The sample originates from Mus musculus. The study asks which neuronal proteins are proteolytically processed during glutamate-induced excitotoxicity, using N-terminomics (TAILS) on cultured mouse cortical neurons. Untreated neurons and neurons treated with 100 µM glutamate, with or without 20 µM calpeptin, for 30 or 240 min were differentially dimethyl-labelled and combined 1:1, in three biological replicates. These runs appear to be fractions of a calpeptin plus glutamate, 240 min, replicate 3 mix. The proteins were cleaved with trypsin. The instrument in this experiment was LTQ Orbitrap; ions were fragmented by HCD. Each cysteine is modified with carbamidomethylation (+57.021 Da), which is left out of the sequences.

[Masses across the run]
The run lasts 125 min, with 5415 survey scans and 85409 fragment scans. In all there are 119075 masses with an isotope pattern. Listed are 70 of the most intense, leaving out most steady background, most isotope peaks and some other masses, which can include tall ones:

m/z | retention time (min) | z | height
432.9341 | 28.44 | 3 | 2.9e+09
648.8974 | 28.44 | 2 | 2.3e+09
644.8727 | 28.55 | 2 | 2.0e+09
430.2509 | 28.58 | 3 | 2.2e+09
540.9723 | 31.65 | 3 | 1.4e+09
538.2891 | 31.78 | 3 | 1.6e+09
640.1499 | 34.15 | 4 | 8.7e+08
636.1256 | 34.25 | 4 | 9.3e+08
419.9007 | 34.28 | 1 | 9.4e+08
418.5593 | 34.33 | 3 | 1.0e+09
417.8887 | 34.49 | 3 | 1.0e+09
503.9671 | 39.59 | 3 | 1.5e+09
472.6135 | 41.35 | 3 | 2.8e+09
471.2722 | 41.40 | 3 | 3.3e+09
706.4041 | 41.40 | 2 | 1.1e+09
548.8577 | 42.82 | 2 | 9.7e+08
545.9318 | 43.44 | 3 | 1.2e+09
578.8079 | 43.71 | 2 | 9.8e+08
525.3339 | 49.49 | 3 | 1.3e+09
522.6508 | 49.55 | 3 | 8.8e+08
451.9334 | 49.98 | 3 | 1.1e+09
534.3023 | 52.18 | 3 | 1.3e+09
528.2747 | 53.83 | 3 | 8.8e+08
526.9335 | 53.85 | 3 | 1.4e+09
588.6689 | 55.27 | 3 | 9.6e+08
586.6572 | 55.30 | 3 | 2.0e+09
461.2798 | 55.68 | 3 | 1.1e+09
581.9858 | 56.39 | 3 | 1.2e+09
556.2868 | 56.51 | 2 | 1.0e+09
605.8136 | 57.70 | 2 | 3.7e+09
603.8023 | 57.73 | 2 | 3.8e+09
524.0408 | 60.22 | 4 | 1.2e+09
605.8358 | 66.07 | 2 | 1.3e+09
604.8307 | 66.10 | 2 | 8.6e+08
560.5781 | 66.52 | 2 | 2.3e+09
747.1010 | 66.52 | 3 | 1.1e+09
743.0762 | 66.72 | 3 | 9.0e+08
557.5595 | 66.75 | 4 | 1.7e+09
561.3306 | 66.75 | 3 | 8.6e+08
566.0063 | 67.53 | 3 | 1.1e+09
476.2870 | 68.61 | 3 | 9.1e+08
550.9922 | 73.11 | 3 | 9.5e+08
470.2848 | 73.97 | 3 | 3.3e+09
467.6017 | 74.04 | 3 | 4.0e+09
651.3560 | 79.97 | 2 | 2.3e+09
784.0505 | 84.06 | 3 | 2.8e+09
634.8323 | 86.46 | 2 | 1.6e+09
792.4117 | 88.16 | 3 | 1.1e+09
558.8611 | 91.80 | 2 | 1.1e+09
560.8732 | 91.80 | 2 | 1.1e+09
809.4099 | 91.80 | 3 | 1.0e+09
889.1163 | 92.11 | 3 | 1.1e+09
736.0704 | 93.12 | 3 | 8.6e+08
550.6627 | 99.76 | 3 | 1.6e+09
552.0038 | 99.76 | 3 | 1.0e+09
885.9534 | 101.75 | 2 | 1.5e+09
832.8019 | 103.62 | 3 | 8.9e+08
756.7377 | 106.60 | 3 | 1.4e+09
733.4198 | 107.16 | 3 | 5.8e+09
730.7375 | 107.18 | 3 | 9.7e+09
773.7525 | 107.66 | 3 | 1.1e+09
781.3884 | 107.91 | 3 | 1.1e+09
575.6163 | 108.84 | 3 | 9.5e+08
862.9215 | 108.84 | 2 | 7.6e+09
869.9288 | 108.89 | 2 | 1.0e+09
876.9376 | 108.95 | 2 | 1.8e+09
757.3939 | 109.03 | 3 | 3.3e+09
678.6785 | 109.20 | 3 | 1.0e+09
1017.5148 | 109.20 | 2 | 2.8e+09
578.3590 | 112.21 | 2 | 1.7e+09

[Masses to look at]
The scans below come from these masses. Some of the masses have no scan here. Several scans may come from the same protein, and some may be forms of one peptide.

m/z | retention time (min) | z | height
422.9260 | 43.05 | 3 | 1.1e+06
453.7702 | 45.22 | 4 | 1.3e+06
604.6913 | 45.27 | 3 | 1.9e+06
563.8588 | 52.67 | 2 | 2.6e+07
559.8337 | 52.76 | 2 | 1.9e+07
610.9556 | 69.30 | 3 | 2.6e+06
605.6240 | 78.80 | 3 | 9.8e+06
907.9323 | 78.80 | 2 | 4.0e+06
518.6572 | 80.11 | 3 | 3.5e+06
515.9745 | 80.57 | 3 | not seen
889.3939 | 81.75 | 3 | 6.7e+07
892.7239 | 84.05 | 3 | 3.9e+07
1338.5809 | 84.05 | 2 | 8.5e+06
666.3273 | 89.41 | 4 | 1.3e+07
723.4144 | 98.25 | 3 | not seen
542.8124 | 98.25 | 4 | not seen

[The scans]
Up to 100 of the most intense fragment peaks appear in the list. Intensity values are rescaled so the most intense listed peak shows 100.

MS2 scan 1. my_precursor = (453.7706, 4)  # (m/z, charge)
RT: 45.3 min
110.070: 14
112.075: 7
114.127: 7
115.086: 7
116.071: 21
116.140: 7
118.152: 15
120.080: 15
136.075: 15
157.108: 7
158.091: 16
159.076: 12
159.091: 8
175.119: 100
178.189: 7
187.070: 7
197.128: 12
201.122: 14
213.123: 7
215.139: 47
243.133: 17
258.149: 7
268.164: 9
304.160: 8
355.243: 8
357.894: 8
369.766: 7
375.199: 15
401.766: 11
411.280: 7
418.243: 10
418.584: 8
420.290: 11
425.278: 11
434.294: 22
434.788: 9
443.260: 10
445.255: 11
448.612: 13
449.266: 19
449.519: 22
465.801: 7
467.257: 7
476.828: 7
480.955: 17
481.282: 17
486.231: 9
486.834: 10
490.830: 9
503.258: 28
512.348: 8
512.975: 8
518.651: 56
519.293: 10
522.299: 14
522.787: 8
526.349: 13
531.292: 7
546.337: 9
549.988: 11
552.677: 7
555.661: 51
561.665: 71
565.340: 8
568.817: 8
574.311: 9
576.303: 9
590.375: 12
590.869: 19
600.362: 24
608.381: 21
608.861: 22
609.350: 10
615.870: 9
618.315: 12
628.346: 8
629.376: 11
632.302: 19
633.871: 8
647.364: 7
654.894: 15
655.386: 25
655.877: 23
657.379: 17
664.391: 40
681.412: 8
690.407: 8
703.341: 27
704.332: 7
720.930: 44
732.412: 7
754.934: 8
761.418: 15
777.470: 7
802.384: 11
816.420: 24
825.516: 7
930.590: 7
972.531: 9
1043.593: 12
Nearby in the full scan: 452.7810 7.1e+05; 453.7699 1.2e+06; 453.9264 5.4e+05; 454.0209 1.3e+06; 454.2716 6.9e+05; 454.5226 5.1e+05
Peak labels:
m/z 175.119: y1
m/z 304.160: y2
m/z 375.199: y3
m/z 503.258: y4
m/z 632.302: y5
m/z 703.341: y6
m/z 816.420: y7
m/z 972.531: y8
m/z 1043.593: y9
m/z 522.299: y9^2+
m/z 600.362: y10^2+
m/z 664.391: y11^2+
m/z 443.260: y11^3+
m/z 720.930: y12^2+
m/z 480.955: y12^3+
m/z 777.470: y13^2+
m/z 518.651: y13^3+
m/z 561.665: y14^3+
m/z 157.108: y1-18
m/z 158.091: y1-17
m/z 486.231: y4-17
m/z 655.386: y11-18^2+
m/z 655.877: y11-17^2+
m/z 449.266: prec-18^4+
m/z 449.519: prec-17^4+
m/z 215.139: internal-EL-28
m/z 243.133: internal-EL
Interpretation: [Dimethyl]-TELIQK[Dimethyl]AK[Dimethyl]LAEQAER
How sure: 0.90
Protein: 14-3-3 protein theta (Ywhaq, P68254)

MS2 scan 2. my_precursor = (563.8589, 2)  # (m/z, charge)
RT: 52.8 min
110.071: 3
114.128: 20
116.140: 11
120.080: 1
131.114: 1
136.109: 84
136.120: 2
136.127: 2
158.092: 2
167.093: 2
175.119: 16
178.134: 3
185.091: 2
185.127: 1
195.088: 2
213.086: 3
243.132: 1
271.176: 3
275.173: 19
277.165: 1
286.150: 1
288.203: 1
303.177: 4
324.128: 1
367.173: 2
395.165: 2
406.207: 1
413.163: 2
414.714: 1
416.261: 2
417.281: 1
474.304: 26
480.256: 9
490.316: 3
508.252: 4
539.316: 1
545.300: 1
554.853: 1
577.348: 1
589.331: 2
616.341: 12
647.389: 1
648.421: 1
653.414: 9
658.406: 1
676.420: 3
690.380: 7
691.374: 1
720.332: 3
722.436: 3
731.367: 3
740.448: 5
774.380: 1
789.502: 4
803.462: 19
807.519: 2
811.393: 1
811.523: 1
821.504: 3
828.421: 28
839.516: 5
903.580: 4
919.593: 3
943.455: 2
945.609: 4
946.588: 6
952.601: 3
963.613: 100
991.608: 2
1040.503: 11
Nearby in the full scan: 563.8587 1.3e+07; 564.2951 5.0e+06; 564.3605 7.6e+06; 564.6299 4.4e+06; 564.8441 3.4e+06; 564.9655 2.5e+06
Peak labels:
m/z 175.119: y1
m/z 288.203: y2
m/z 474.304: y4
m/z 589.331: y5
m/z 690.380: y6
m/z 803.462: y7
m/z 963.613: y8
m/z 653.414: b5
m/z 740.448: b6
m/z 839.516: b7
m/z 952.601: b8
m/z 158.092: y1-17
m/z 271.176: y2-17
m/z 945.609: y8-18
m/z 946.588: y8-17
m/z 722.436: b6-18
m/z 821.504: b7-18
m/z 136.109: a1
m/z 811.523: a7
m/z 554.853: prec-18^2+
m/z 490.316: internal-K[Dimethyl:2H(4)]LTD
Interpretation: [Dimethyl:2H(4)]-MK[Dimethyl:2H(4)]LTDSVLR
How sure: 0.90
Protein: WD repeat-containing protein 82 (Wdr82, Q8BFQ4)

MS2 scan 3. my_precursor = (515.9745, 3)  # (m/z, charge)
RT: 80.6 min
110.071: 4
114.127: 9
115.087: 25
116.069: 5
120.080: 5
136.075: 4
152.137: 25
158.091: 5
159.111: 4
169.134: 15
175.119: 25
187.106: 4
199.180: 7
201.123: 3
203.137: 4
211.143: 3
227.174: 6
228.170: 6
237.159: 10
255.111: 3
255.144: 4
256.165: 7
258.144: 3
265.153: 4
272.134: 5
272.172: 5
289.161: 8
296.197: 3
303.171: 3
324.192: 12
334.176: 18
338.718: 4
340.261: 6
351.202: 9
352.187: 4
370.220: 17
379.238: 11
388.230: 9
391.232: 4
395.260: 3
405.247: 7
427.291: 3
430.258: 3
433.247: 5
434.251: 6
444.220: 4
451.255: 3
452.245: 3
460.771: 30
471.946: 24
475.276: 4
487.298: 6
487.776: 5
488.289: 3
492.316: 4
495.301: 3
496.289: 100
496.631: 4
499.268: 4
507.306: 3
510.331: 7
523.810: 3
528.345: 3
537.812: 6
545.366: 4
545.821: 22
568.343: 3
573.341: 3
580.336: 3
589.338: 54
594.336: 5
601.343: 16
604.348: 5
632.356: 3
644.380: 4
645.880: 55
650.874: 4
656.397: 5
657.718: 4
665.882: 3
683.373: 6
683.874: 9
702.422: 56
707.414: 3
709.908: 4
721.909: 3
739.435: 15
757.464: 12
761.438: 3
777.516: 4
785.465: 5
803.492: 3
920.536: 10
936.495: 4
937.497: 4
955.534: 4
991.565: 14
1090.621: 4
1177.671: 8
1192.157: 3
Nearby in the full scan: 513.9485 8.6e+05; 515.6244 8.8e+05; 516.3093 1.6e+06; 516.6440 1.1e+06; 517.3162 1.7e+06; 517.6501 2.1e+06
Peak labels:
m/z 175.119: y1
m/z 289.161: y3
m/z 388.230: y4
m/z 487.298: y5
m/z 601.343: y6
m/z 757.464: y7
m/z 379.238: y7^2+
m/z 920.536: y8
m/z 460.771: y8^2+
m/z 991.565: y9
m/z 496.289: y9^2+
m/z 545.821: y10^2+
m/z 1177.671: y11
m/z 589.338: y11^2+
m/z 645.880: y12^2+
m/z 702.422: y13^2+
m/z 256.165: b2
m/z 158.091: y1-17
m/z 272.134: y3-17
m/z 370.220: y4-18
m/z 487.776: y9-17^2+
m/z 580.336: y11-18^2+
m/z 115.087: a1
m/z 228.170: a2
m/z 159.111: internal-SV-28
m/z 187.106: internal-SV
m/z 199.180: internal-LL-28
m/z 201.123: internal-LS
m/z 227.174: internal-LL
m/z 258.144: internal-SVA
m/z 334.176: internal-VAY
m/z 391.232: internal-AYK[Dimethyl]
m/z 136.075: imm. Y
Interpretation: [Dimethyl]-NLLSVAYK[Dimethyl]NVVGGR
How sure: 0.90
Protein: 14-3-3 protein theta (Ywhaq, P68254)

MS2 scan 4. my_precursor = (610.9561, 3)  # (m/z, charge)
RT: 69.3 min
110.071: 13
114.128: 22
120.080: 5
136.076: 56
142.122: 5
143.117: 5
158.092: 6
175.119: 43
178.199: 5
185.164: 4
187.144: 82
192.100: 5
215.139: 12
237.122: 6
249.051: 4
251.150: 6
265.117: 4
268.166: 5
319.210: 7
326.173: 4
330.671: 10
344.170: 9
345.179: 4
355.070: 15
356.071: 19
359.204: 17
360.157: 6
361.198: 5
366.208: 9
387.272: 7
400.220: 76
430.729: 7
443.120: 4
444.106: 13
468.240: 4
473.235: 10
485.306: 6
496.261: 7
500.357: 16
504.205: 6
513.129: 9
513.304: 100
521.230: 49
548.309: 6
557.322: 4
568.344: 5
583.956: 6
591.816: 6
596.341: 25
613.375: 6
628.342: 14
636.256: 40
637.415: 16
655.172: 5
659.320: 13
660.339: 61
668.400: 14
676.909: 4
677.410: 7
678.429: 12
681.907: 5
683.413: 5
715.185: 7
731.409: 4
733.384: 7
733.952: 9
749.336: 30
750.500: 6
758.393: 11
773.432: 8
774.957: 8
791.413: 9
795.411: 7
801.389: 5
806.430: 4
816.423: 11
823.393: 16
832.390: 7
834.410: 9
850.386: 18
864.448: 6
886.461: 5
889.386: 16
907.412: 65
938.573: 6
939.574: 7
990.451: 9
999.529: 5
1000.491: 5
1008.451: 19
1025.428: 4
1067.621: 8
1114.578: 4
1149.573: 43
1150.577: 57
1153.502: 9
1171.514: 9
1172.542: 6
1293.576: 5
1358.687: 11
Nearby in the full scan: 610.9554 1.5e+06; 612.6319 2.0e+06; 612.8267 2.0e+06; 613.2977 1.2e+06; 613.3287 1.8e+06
Peak labels: no ion series assigned
Interpretation: no peptide assigned

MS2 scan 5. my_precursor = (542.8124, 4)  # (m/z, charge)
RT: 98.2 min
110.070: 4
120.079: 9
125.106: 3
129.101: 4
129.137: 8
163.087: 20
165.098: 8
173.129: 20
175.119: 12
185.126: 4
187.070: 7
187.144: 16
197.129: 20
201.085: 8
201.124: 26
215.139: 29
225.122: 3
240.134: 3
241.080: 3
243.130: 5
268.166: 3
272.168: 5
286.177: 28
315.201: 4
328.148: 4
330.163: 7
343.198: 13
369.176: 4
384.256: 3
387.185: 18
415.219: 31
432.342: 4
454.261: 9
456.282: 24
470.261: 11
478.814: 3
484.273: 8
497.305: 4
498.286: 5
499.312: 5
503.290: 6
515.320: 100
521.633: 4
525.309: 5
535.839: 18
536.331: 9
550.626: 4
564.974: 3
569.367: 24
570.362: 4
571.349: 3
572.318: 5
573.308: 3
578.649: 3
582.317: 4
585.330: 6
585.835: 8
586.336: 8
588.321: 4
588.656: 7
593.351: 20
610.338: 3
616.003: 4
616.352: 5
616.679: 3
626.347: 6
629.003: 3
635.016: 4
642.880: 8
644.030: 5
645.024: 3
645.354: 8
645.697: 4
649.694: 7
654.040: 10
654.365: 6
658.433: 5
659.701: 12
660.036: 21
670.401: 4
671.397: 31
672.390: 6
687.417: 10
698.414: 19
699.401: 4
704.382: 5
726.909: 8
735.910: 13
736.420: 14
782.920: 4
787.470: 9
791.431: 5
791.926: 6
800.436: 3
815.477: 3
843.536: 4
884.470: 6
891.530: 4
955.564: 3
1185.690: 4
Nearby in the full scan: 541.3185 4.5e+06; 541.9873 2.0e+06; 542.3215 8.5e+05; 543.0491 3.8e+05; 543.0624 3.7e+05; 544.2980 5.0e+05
Peak labels:
m/z 175.119: y1
m/z 503.290: y4
m/z 687.417: y6
m/z 843.536: y7
m/z 478.814: y8^2+
m/z 535.839: y9^2+
m/z 1185.690: y10
m/z 593.351: y10^2+
m/z 642.880: y11^2+
m/z 671.397: y12^2+
m/z 735.910: y13^2+
m/z 800.436: y14^2+
m/z 286.177: b2
m/z 456.282: b4
m/z 569.367: b5
m/z 698.414: b6
m/z 884.470: b8
m/z 670.401: y6-17
m/z 726.909: y13-18^2+
m/z 791.431: y14-18^2+
m/z 791.926: y14-17^2+
m/z 268.166: b2-18
m/z 129.137: a1
Interpretation: K[Dimethyl]ELGLEEGVDNLK[Dimethyl]ALIQSR
How sure: 0.85
Protein: DnaJ homolog subfamily C member 9 (Dnajc9, Q91WN1)

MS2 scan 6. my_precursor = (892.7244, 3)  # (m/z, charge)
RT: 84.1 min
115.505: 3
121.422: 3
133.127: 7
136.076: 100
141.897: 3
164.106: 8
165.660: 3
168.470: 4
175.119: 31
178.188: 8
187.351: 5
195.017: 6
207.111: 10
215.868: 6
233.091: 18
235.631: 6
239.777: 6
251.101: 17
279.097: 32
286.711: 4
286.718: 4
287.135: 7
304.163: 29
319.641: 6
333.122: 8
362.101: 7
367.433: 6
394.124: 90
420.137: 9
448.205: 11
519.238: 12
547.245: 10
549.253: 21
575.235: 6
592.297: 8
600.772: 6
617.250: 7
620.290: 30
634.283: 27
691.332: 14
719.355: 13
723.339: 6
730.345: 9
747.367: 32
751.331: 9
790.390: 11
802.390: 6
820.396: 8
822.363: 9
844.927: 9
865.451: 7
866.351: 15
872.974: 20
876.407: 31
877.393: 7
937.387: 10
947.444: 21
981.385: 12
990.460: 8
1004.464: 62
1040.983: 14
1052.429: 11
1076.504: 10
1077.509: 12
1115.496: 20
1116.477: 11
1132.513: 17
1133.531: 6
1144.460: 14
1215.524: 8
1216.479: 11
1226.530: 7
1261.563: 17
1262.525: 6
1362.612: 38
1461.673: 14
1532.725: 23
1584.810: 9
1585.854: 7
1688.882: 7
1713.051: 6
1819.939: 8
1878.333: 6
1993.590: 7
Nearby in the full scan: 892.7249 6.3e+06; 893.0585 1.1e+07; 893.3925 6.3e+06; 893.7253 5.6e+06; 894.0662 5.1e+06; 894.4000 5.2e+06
Peak labels:
m/z 175.119: y1
m/z 304.163: y2
m/z 547.245: y4
m/z 634.283: y5
m/z 747.367: y6
m/z 876.407: y7
m/z 947.444: y8
m/z 1004.464: y9
m/z 1132.513: y10
m/z 1261.563: y11
m/z 1362.612: y12
m/z 1461.673: y13
m/z 1532.725: y14
m/z 844.927: y15^2+
m/z 990.460: y17^2+
m/z 1040.983: y18^2+
m/z 1076.504: y19^2+
m/z 279.097: b2
m/z 394.124: b3
m/z 1144.460: b9
m/z 287.135: y2-17
m/z 617.250: y5-17
m/z 730.345: y6-17
m/z 1115.496: y10-17
m/z 251.101: a2
m/z 333.122: internal-ATC
m/z 362.101: internal-DDM
m/z 448.205: internal-CMK[Dimethyl]
m/z 519.238: internal-CMK[Dimethyl]A
m/z 549.253: internal-TCMK[Dimethyl]
m/z 136.076: imm. Y
Interpretation: YDDMATCMK[Dimethyl]AVTEQGAELSNEER
How sure: 0.90
Protein: 14-3-3 protein theta (Ywhaq, P68254)

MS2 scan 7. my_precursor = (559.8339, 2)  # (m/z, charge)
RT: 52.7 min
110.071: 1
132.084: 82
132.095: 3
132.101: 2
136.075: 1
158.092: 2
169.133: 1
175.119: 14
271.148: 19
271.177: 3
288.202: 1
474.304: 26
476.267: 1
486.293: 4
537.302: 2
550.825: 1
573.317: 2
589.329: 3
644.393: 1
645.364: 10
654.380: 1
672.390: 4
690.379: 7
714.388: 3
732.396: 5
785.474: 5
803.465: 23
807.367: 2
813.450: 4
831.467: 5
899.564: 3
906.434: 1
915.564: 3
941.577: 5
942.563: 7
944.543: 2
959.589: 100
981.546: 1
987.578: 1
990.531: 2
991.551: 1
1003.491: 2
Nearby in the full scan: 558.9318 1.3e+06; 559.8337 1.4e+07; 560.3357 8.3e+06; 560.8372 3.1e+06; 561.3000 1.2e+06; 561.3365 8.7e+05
Against scan 2, the neutral mass is about 8.05 Da lighter. Shared peaks include scan 2's y1, y2, y4, y5, y6 and y7. Shifted by that mass: that scan's b5 to 645.364, b6 to 732.396, b7 to 831.467, b8 to 944.543.
Peak labels:
m/z 175.119: y1
m/z 288.202: y2
m/z 474.304: y4
m/z 589.329: y5
m/z 690.379: y6
m/z 803.465: y7
m/z 959.589: y8
m/z 645.364: b5
m/z 732.396: b6
m/z 831.467: b7
m/z 944.543: b8
m/z 158.092: y1-17
m/z 271.177: y2-17
m/z 941.577: y8-18
m/z 942.563: y8-17
m/z 714.388: b6-18
m/z 813.450: b7-18
m/z 132.084: a1
m/z 550.825: prec-18^2+
m/z 486.293: internal-K[Dimethyl]LTD
Interpretation: [Dimethyl]-MK[Dimethyl]LTDSVLR
How sure: 0.90
Protein: WD repeat-containing protein 82 (Wdr82, Q8BFQ4)

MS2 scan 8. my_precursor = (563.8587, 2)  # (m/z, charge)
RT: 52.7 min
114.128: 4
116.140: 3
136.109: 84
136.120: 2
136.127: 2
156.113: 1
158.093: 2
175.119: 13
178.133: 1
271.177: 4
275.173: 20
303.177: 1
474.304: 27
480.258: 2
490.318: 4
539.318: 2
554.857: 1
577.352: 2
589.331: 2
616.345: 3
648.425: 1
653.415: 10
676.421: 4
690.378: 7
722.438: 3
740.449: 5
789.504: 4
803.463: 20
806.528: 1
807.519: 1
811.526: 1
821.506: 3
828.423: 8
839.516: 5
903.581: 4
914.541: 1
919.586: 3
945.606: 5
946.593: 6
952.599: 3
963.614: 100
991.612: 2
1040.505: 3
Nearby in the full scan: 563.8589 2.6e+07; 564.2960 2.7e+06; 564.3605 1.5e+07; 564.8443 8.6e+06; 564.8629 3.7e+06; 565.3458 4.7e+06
Same precursor as scan 2 and at about the same time. Recurring here: scan 2's b7, b8, y1, y4, y5, y6, y7 and y8.
Peak labels:
m/z 175.119: y1
m/z 474.304: y4
m/z 589.331: y5
m/z 690.378: y6
m/z 803.463: y7
m/z 963.614: y8
m/z 653.415: b5
m/z 740.449: b6
m/z 839.516: b7
m/z 952.599: b8
m/z 158.093: y1-17
m/z 271.177: y2-17
m/z 945.606: y8-18
m/z 946.593: y8-17
m/z 722.438: b6-18
m/z 821.506: b7-18
m/z 136.109: a1
m/z 554.857: prec-18^2+
m/z 490.318: internal-K[Dimethyl:2H(4)]LTD
Interpretation: [Dimethyl:2H(4)]-MK[Dimethyl:2H(4)]LTDSVLR
How sure: 0.90
Protein: WD repeat-containing protein 82 (Wdr82, Q8BFQ4)

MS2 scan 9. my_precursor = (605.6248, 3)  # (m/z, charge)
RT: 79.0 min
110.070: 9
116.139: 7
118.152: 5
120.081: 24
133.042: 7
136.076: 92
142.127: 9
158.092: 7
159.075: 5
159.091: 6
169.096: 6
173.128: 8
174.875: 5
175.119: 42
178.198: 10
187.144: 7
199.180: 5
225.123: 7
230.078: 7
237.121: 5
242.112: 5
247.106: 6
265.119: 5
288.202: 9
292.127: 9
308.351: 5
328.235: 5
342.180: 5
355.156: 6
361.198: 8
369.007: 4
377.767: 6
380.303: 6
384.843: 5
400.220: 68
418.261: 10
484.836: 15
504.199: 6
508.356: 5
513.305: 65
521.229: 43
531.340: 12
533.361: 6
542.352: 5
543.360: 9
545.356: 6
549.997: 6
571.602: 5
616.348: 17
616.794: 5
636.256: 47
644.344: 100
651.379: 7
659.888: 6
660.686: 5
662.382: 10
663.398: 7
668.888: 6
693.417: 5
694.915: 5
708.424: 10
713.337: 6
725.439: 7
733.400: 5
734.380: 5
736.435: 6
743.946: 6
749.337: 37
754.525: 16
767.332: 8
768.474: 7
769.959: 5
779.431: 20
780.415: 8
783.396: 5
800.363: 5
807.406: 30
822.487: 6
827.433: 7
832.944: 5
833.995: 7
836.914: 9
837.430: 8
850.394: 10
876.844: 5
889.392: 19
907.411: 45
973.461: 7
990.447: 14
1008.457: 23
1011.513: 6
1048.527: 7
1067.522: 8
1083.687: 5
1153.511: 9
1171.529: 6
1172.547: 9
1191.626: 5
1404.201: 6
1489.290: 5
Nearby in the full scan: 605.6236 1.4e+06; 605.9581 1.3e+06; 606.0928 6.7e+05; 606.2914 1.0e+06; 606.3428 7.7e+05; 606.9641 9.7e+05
Peak labels:
m/z 175.119: y1
m/z 361.198: y2
m/z 521.229: y3
m/z 636.256: y4
m/z 749.337: y5
m/z 850.394: y6
m/z 907.411: y7
m/z 1008.457: y8
m/z 1171.529: y9
m/z 400.220: b4
m/z 513.305: b5
m/z 644.344: b6
m/z 807.406: b7
m/z 158.092: y1-17
m/z 504.199: y3-17
m/z 889.392: y7-18
m/z 990.447: y8-18
m/z 1153.511: y9-18
m/z 616.348: a6
m/z 159.075: internal-TG
m/z 237.121: internal-YT-28
m/z 247.106: internal-YT-18
m/z 265.119: internal-YT
m/z 133.042: imm. C(cam)
m/z 136.076: imm. Y
m/z 159.091: imm. W
Interpretation: K[Dimethyl]GADIMYTGTLDCWR
How sure: 0.85
Protein: ADP/ATP translocase 1 (Slc25a4, P48962)

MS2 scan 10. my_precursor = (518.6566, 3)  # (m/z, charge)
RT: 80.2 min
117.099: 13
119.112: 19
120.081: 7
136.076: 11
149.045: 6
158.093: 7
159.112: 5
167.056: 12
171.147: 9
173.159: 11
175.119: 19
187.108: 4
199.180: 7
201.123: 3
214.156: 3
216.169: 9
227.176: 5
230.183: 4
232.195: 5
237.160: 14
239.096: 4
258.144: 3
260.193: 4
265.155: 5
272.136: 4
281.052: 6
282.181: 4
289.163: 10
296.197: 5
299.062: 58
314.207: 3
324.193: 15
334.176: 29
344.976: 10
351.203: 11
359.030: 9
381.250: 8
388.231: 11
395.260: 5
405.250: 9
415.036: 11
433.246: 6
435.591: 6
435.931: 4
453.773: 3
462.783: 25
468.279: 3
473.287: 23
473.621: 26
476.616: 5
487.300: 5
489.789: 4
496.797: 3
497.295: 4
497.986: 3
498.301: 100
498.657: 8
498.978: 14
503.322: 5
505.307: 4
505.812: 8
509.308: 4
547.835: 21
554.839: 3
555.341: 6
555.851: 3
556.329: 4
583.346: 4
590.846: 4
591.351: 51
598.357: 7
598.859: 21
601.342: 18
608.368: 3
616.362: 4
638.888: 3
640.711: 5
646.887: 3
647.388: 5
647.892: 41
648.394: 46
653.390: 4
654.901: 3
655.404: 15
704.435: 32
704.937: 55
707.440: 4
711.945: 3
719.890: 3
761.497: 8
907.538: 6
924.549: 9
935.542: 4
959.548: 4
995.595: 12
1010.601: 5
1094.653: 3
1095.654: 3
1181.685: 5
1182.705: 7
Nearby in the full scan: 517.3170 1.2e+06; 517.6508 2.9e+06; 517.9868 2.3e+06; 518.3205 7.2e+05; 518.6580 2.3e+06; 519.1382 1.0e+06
Compared with scan 3, the neutral mass is about 8.05 Da heavier. Recurring here: that scan's y1, y3, y4, y5 and y6.
Peak labels:
m/z 175.119: y1
m/z 289.163: y3
m/z 388.231: y4
m/z 487.300: y5
m/z 601.342: y6
m/z 761.497: y7
m/z 381.250: y7^2+
m/z 924.549: y8
m/z 462.783: y8^2+
m/z 995.595: y9
m/z 498.301: y9^2+
m/z 1094.653: y10
m/z 547.835: y10^2+
m/z 1181.685: y11
m/z 591.351: y11^2+
m/z 647.892: y12^2+
m/z 704.435: y13^2+
m/z 260.193: b2
m/z 158.093: y1-17
m/z 272.136: y3-17
m/z 907.538: y8-17
m/z 489.789: y9-17^2+
m/z 638.888: y12-18^2+
m/z 119.112: a1
m/z 232.195: a2
m/z 159.112: internal-SV-28
m/z 187.108: internal-SV
m/z 199.180: internal-LL-28
m/z 201.123: internal-LS
m/z 227.176: internal-LL
m/z 258.144: internal-SVA
m/z 296.197: internal-LLS-18
m/z 314.207: internal-LLS
m/z 334.176: internal-VAY
m/z 395.260: internal-AYK[Dimethyl:2H(4)]
m/z 136.076: imm. Y
m/z 648.394: y12^2+ iso1
m/z 704.937: y13^2+ iso1
m/z 1095.654: y10 iso1
Interpretation: [Dimethyl:2H(4)]-NLLSVAYK[Dimethyl:2H(4)]NVVGGR
How sure: 0.90
Protein: 14-3-3 protein theta (Ywhaq, P68254)

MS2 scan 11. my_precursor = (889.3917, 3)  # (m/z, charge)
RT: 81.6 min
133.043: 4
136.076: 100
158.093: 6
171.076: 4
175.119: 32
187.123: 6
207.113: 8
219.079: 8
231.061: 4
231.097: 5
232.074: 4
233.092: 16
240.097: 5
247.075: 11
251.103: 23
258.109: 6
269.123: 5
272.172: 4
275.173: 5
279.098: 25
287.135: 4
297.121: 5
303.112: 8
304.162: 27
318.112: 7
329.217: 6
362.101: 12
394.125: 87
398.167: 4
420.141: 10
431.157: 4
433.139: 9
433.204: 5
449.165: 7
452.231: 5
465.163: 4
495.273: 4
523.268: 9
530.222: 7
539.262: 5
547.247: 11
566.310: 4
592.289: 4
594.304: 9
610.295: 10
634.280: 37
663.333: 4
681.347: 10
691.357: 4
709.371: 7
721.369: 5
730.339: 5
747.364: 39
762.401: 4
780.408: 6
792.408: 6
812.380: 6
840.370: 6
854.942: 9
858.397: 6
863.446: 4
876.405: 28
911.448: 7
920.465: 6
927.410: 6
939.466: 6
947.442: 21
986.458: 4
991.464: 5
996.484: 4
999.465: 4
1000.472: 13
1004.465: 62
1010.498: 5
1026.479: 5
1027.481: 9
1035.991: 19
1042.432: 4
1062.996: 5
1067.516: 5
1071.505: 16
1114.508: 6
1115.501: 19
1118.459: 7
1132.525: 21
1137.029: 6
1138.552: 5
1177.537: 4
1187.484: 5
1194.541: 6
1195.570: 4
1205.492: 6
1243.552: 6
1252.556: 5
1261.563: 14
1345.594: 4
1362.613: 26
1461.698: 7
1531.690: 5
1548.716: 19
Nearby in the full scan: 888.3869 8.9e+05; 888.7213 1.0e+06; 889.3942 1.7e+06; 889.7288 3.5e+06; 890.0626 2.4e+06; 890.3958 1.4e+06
Peak labels:
m/z 175.119: y1
m/z 304.162: y2
m/z 433.204: y3
m/z 547.247: y4
m/z 634.280: y5
m/z 747.364: y6
m/z 876.405: y7
m/z 947.442: y8
m/z 1004.465: y9
m/z 1132.525: y10
m/z 1261.563: y11
m/z 1362.613: y12
m/z 279.098: b2
m/z 394.125: b3
m/z 158.093: y1-17
m/z 287.135: y2-17
m/z 530.222: y4-17
m/z 730.339: y6-17
m/z 858.397: y7-18
m/z 986.458: y9-18
m/z 1114.508: y10-18
m/z 1115.501: y10-17
m/z 1243.552: y11-18
m/z 1345.594: y12-17
m/z 251.103: a2
m/z 219.079: internal-DM-28
m/z 231.061: internal-DD
m/z 231.097: internal-TE
m/z 240.097: internal-EQ-18
m/z 247.075: internal-DM
m/z 258.109: internal-EQ
m/z 318.112: internal-DMA
m/z 362.101: internal-DDM
m/z 433.139: internal-DDMA
m/z 133.043: imm. C(cam)
m/z 136.076: imm. Y
Interpretation: YDDMATCM[Oxidation]KAVTEQGAELSNEER as its M+2 isotope
How sure: 0.65
Competing matches: YDDM[Oxidation]ATCMKAVTEQGAELSNEER as its M+2 isotope (prob. 0.25)
Protein: 14-3-3 protein theta (Ywhaq, P68254)

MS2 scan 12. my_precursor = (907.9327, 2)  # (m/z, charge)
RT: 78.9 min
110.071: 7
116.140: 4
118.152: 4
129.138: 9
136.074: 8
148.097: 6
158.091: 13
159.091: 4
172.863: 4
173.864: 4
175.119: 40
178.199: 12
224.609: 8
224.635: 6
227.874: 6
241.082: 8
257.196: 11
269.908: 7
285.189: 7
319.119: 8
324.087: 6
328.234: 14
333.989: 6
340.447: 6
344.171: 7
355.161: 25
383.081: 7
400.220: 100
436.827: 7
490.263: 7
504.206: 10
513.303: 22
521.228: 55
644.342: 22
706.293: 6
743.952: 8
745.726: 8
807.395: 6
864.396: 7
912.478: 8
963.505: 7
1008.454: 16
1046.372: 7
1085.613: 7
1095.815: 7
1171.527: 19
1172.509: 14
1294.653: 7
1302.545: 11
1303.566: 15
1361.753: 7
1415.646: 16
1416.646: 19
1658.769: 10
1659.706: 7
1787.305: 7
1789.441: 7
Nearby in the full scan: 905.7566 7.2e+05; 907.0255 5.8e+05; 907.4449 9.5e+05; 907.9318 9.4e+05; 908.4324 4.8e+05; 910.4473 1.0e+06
Same neutral mass as scan 9, in a different charge state and at about the same time. A modification may sit on another residue here, which would move the fragments between the two sites. The peaks in common include scan 9's b4, b5, b6, b7, y1, y3, y8 and y9.
Peak labels:
m/z 175.119: y1
m/z 521.228: y3
m/z 1008.454: y8
m/z 1171.527: y9
m/z 1302.545: y10
m/z 1415.646: y11
m/z 285.189: b3
m/z 400.220: b4
m/z 513.303: b5
m/z 644.342: b6
m/z 807.395: b7
m/z 1294.653: b12
m/z 158.091: y1-17
m/z 344.171: y2-17
m/z 504.206: y3-17
m/z 129.138: a1
m/z 257.196: a3
m/z 136.074: imm. Y
m/z 159.091: imm. W
m/z 1416.646: y11 iso1
Interpretation: [Dimethyl]-KGADIMYTGTLDCWR
How sure: 0.80
Competing matches: K[Dimethyl]GADIMYTGTLDCWR (prob. 0.10)
Protein: ADP/ATP translocase 1 (Slc25a4, P48962)

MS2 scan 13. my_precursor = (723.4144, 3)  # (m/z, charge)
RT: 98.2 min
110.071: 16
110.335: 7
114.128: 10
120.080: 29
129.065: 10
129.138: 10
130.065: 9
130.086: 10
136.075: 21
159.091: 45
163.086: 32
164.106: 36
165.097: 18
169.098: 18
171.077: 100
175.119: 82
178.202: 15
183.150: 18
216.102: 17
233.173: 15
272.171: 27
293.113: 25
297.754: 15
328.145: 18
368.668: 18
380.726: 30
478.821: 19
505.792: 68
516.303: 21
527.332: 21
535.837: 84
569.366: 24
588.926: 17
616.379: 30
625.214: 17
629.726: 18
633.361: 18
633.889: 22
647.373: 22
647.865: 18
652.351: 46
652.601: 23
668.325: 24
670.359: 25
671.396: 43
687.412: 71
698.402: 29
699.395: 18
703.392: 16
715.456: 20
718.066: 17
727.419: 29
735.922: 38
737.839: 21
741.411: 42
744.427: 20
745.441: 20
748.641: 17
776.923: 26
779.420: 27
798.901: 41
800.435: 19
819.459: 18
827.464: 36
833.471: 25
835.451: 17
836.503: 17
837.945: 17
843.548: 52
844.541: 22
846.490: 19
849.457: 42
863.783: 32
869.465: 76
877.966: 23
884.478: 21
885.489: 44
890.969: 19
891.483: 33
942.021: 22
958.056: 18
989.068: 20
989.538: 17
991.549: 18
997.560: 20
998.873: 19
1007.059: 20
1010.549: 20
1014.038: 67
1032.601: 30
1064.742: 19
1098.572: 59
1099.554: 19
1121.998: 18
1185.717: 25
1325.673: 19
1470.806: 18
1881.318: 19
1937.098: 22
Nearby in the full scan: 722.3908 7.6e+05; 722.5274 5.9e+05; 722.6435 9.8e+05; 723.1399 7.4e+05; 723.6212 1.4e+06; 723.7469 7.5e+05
Same neutral mass as scan 5, at another charge and at about the same time. The peaks in common include that scan's y1, y6, y7, y8^2+, y9^2+, y12^2+, y13^2+ and y14^2+.
Peak labels:
m/z 175.119: y1
m/z 616.379: y5
m/z 687.412: y6
m/z 843.548: y7
m/z 478.821: y8^2+
m/z 535.837: y9^2+
m/z 1185.717: y10
m/z 671.396: y12^2+
m/z 1470.806: y13
m/z 735.922: y13^2+
m/z 800.435: y14^2+
m/z 885.489: y16^2+
m/z 942.021: y17^2+
m/z 569.366: b5
m/z 698.402: b6
m/z 827.464: b7
m/z 884.478: b8
m/z 1098.572: b10
m/z 1325.673: b12
m/z 741.411: b13^2+
m/z 776.923: b14^2+
m/z 833.471: b15^2+
m/z 997.560: b18^2+
m/z 527.332: y9-17^2+
m/z 633.889: y11-18^2+
m/z 989.068: b18-17^2+
m/z 129.138: a1
Interpretation: K[Dimethyl]ELGLEEGVDNLK[Dimethyl]ALIQSR
How sure: 0.90
Protein: DnaJ homolog subfamily C member 9 (Dnajc9, Q91WN1)

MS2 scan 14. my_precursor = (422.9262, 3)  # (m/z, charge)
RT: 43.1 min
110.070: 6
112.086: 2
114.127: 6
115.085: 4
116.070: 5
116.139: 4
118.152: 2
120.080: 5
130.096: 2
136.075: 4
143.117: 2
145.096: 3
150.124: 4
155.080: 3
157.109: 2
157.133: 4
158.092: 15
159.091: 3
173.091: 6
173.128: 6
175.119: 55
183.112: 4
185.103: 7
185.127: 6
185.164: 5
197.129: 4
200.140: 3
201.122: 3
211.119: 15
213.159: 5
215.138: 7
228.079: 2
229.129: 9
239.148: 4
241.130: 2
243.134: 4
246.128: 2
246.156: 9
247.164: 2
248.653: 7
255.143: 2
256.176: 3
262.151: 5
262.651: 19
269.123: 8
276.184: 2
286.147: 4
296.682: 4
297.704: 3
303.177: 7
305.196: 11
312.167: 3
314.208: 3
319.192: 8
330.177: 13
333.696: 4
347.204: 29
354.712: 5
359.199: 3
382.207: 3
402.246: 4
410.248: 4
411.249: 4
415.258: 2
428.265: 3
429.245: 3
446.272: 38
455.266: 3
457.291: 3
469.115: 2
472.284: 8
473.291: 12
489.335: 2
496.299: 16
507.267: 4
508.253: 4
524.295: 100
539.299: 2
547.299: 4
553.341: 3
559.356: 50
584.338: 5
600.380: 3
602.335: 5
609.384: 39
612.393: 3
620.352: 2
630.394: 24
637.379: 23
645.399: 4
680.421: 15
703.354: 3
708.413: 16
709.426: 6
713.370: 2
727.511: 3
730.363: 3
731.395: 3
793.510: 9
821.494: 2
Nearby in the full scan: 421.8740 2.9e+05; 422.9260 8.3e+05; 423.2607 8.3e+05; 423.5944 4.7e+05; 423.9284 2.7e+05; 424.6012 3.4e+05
Peak labels:
m/z 175.119: y1
m/z 246.156: y2
m/z 347.204: y3
m/z 446.272: y4
m/z 559.356: y5
m/z 630.394: y6
m/z 256.176: b2
m/z 410.248: b4
m/z 524.295: b5
m/z 262.651: b5^2+
m/z 637.379: b6
m/z 319.192: b6^2+
m/z 708.413: b7
m/z 354.712: b7^2+
m/z 821.494: b8
m/z 411.249: b8^2+
m/z 157.109: y1-18
m/z 158.092: y1-17
m/z 229.129: y2-17
m/z 330.177: y3-17
m/z 428.265: y4-18
m/z 429.245: y4-17
m/z 239.148: b2-17
m/z 120.080: b2-17^2+
m/z 507.267: b5-17
m/z 620.352: b6-17
m/z 402.246: b8-18^2+
m/z 496.299: a5
m/z 609.384: a6
m/z 680.421: a7
m/z 145.096: internal-TA-28
m/z 155.080: internal-PG
m/z 157.133: internal-IA-28
m/z 173.091: internal-TA
m/z 173.128: internal-VT-28
m/z 183.112: internal-VT-18
m/z 185.127: internal-IA
m/z 185.164: internal-LV-28
m/z 201.122: internal-VT
m/z 213.159: internal-LV
m/z 269.123: internal-PGN
m/z 314.208: internal-LVT
m/z 382.207: internal-PGNI
m/z 112.086: imm. R-17
Interpretation: AR[Dimethyl]PGNIALVTAR
How sure: 0.85
Protein: Coiled-coil domain-containing protein 137 (Ccdc137, Q8R0K4)

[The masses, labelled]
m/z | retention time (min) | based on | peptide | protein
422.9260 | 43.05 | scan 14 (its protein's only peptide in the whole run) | AR[Dimethyl]PGNIALVTAR | Ccdc137 (rests on one peptide)
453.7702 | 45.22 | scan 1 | [Dimethyl]-TELIQK[Dimethyl]AK[Dimethyl]LAEQAER | Ywhaq
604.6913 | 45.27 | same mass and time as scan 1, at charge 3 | [Dimethyl]-TELIQK[Dimethyl]AK[Dimethyl]LAEQAER | Ywhaq
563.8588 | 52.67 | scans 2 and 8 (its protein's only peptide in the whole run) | [Dimethyl:2H(4)]-MK[Dimethyl:2H(4)]LTDSVLR | Wdr82 (rests on one peptide)
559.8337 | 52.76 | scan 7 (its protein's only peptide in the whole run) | [Dimethyl]-MK[Dimethyl]LTDSVLR | Wdr82 (rests on one peptide)
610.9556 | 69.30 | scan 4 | unlabelled | -
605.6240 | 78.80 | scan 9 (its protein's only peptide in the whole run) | K[Dimethyl]GADIMYTGTLDCWR | Slc25a4 (rests on one peptide)
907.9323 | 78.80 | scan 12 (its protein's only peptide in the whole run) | [Dimethyl]-KGADIMYTGTLDCWR (site uncertain) | Slc25a4 (rests on one peptide)
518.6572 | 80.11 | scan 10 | [Dimethyl:2H(4)]-NLLSVAYK[Dimethyl:2H(4)]NVVGGR | Ywhaq
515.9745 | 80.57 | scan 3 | [Dimethyl]-NLLSVAYK[Dimethyl]NVVGGR | Ywhaq
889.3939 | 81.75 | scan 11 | YDDMATCM[Oxidation]KAVTEQGAELSNEER as its M+2 isotope (site uncertain) | Ywhaq
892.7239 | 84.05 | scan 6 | YDDMATCMK[Dimethyl]AVTEQGAELSNEER | Ywhaq
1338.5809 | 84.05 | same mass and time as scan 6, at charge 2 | YDDMATCMK[Dimethyl]AVTEQGAELSNEER | Ywhaq
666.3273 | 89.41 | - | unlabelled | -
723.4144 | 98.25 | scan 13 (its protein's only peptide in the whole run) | K[Dimethyl]ELGLEEGVDNLK[Dimethyl]ALIQSR | Dnajc9 (rests on one peptide)
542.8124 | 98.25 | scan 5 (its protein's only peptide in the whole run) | K[Dimethyl]ELGLEEGVDNLK[Dimethyl]ALIQSR | Dnajc9 (rests on one peptide)

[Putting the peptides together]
- Scans 1, 3, 6, 10 and 11: 3 peptides of 14-3-3 protein theta (Ywhaq, P68254). These scans cover residues 4-55 of its 245 residues.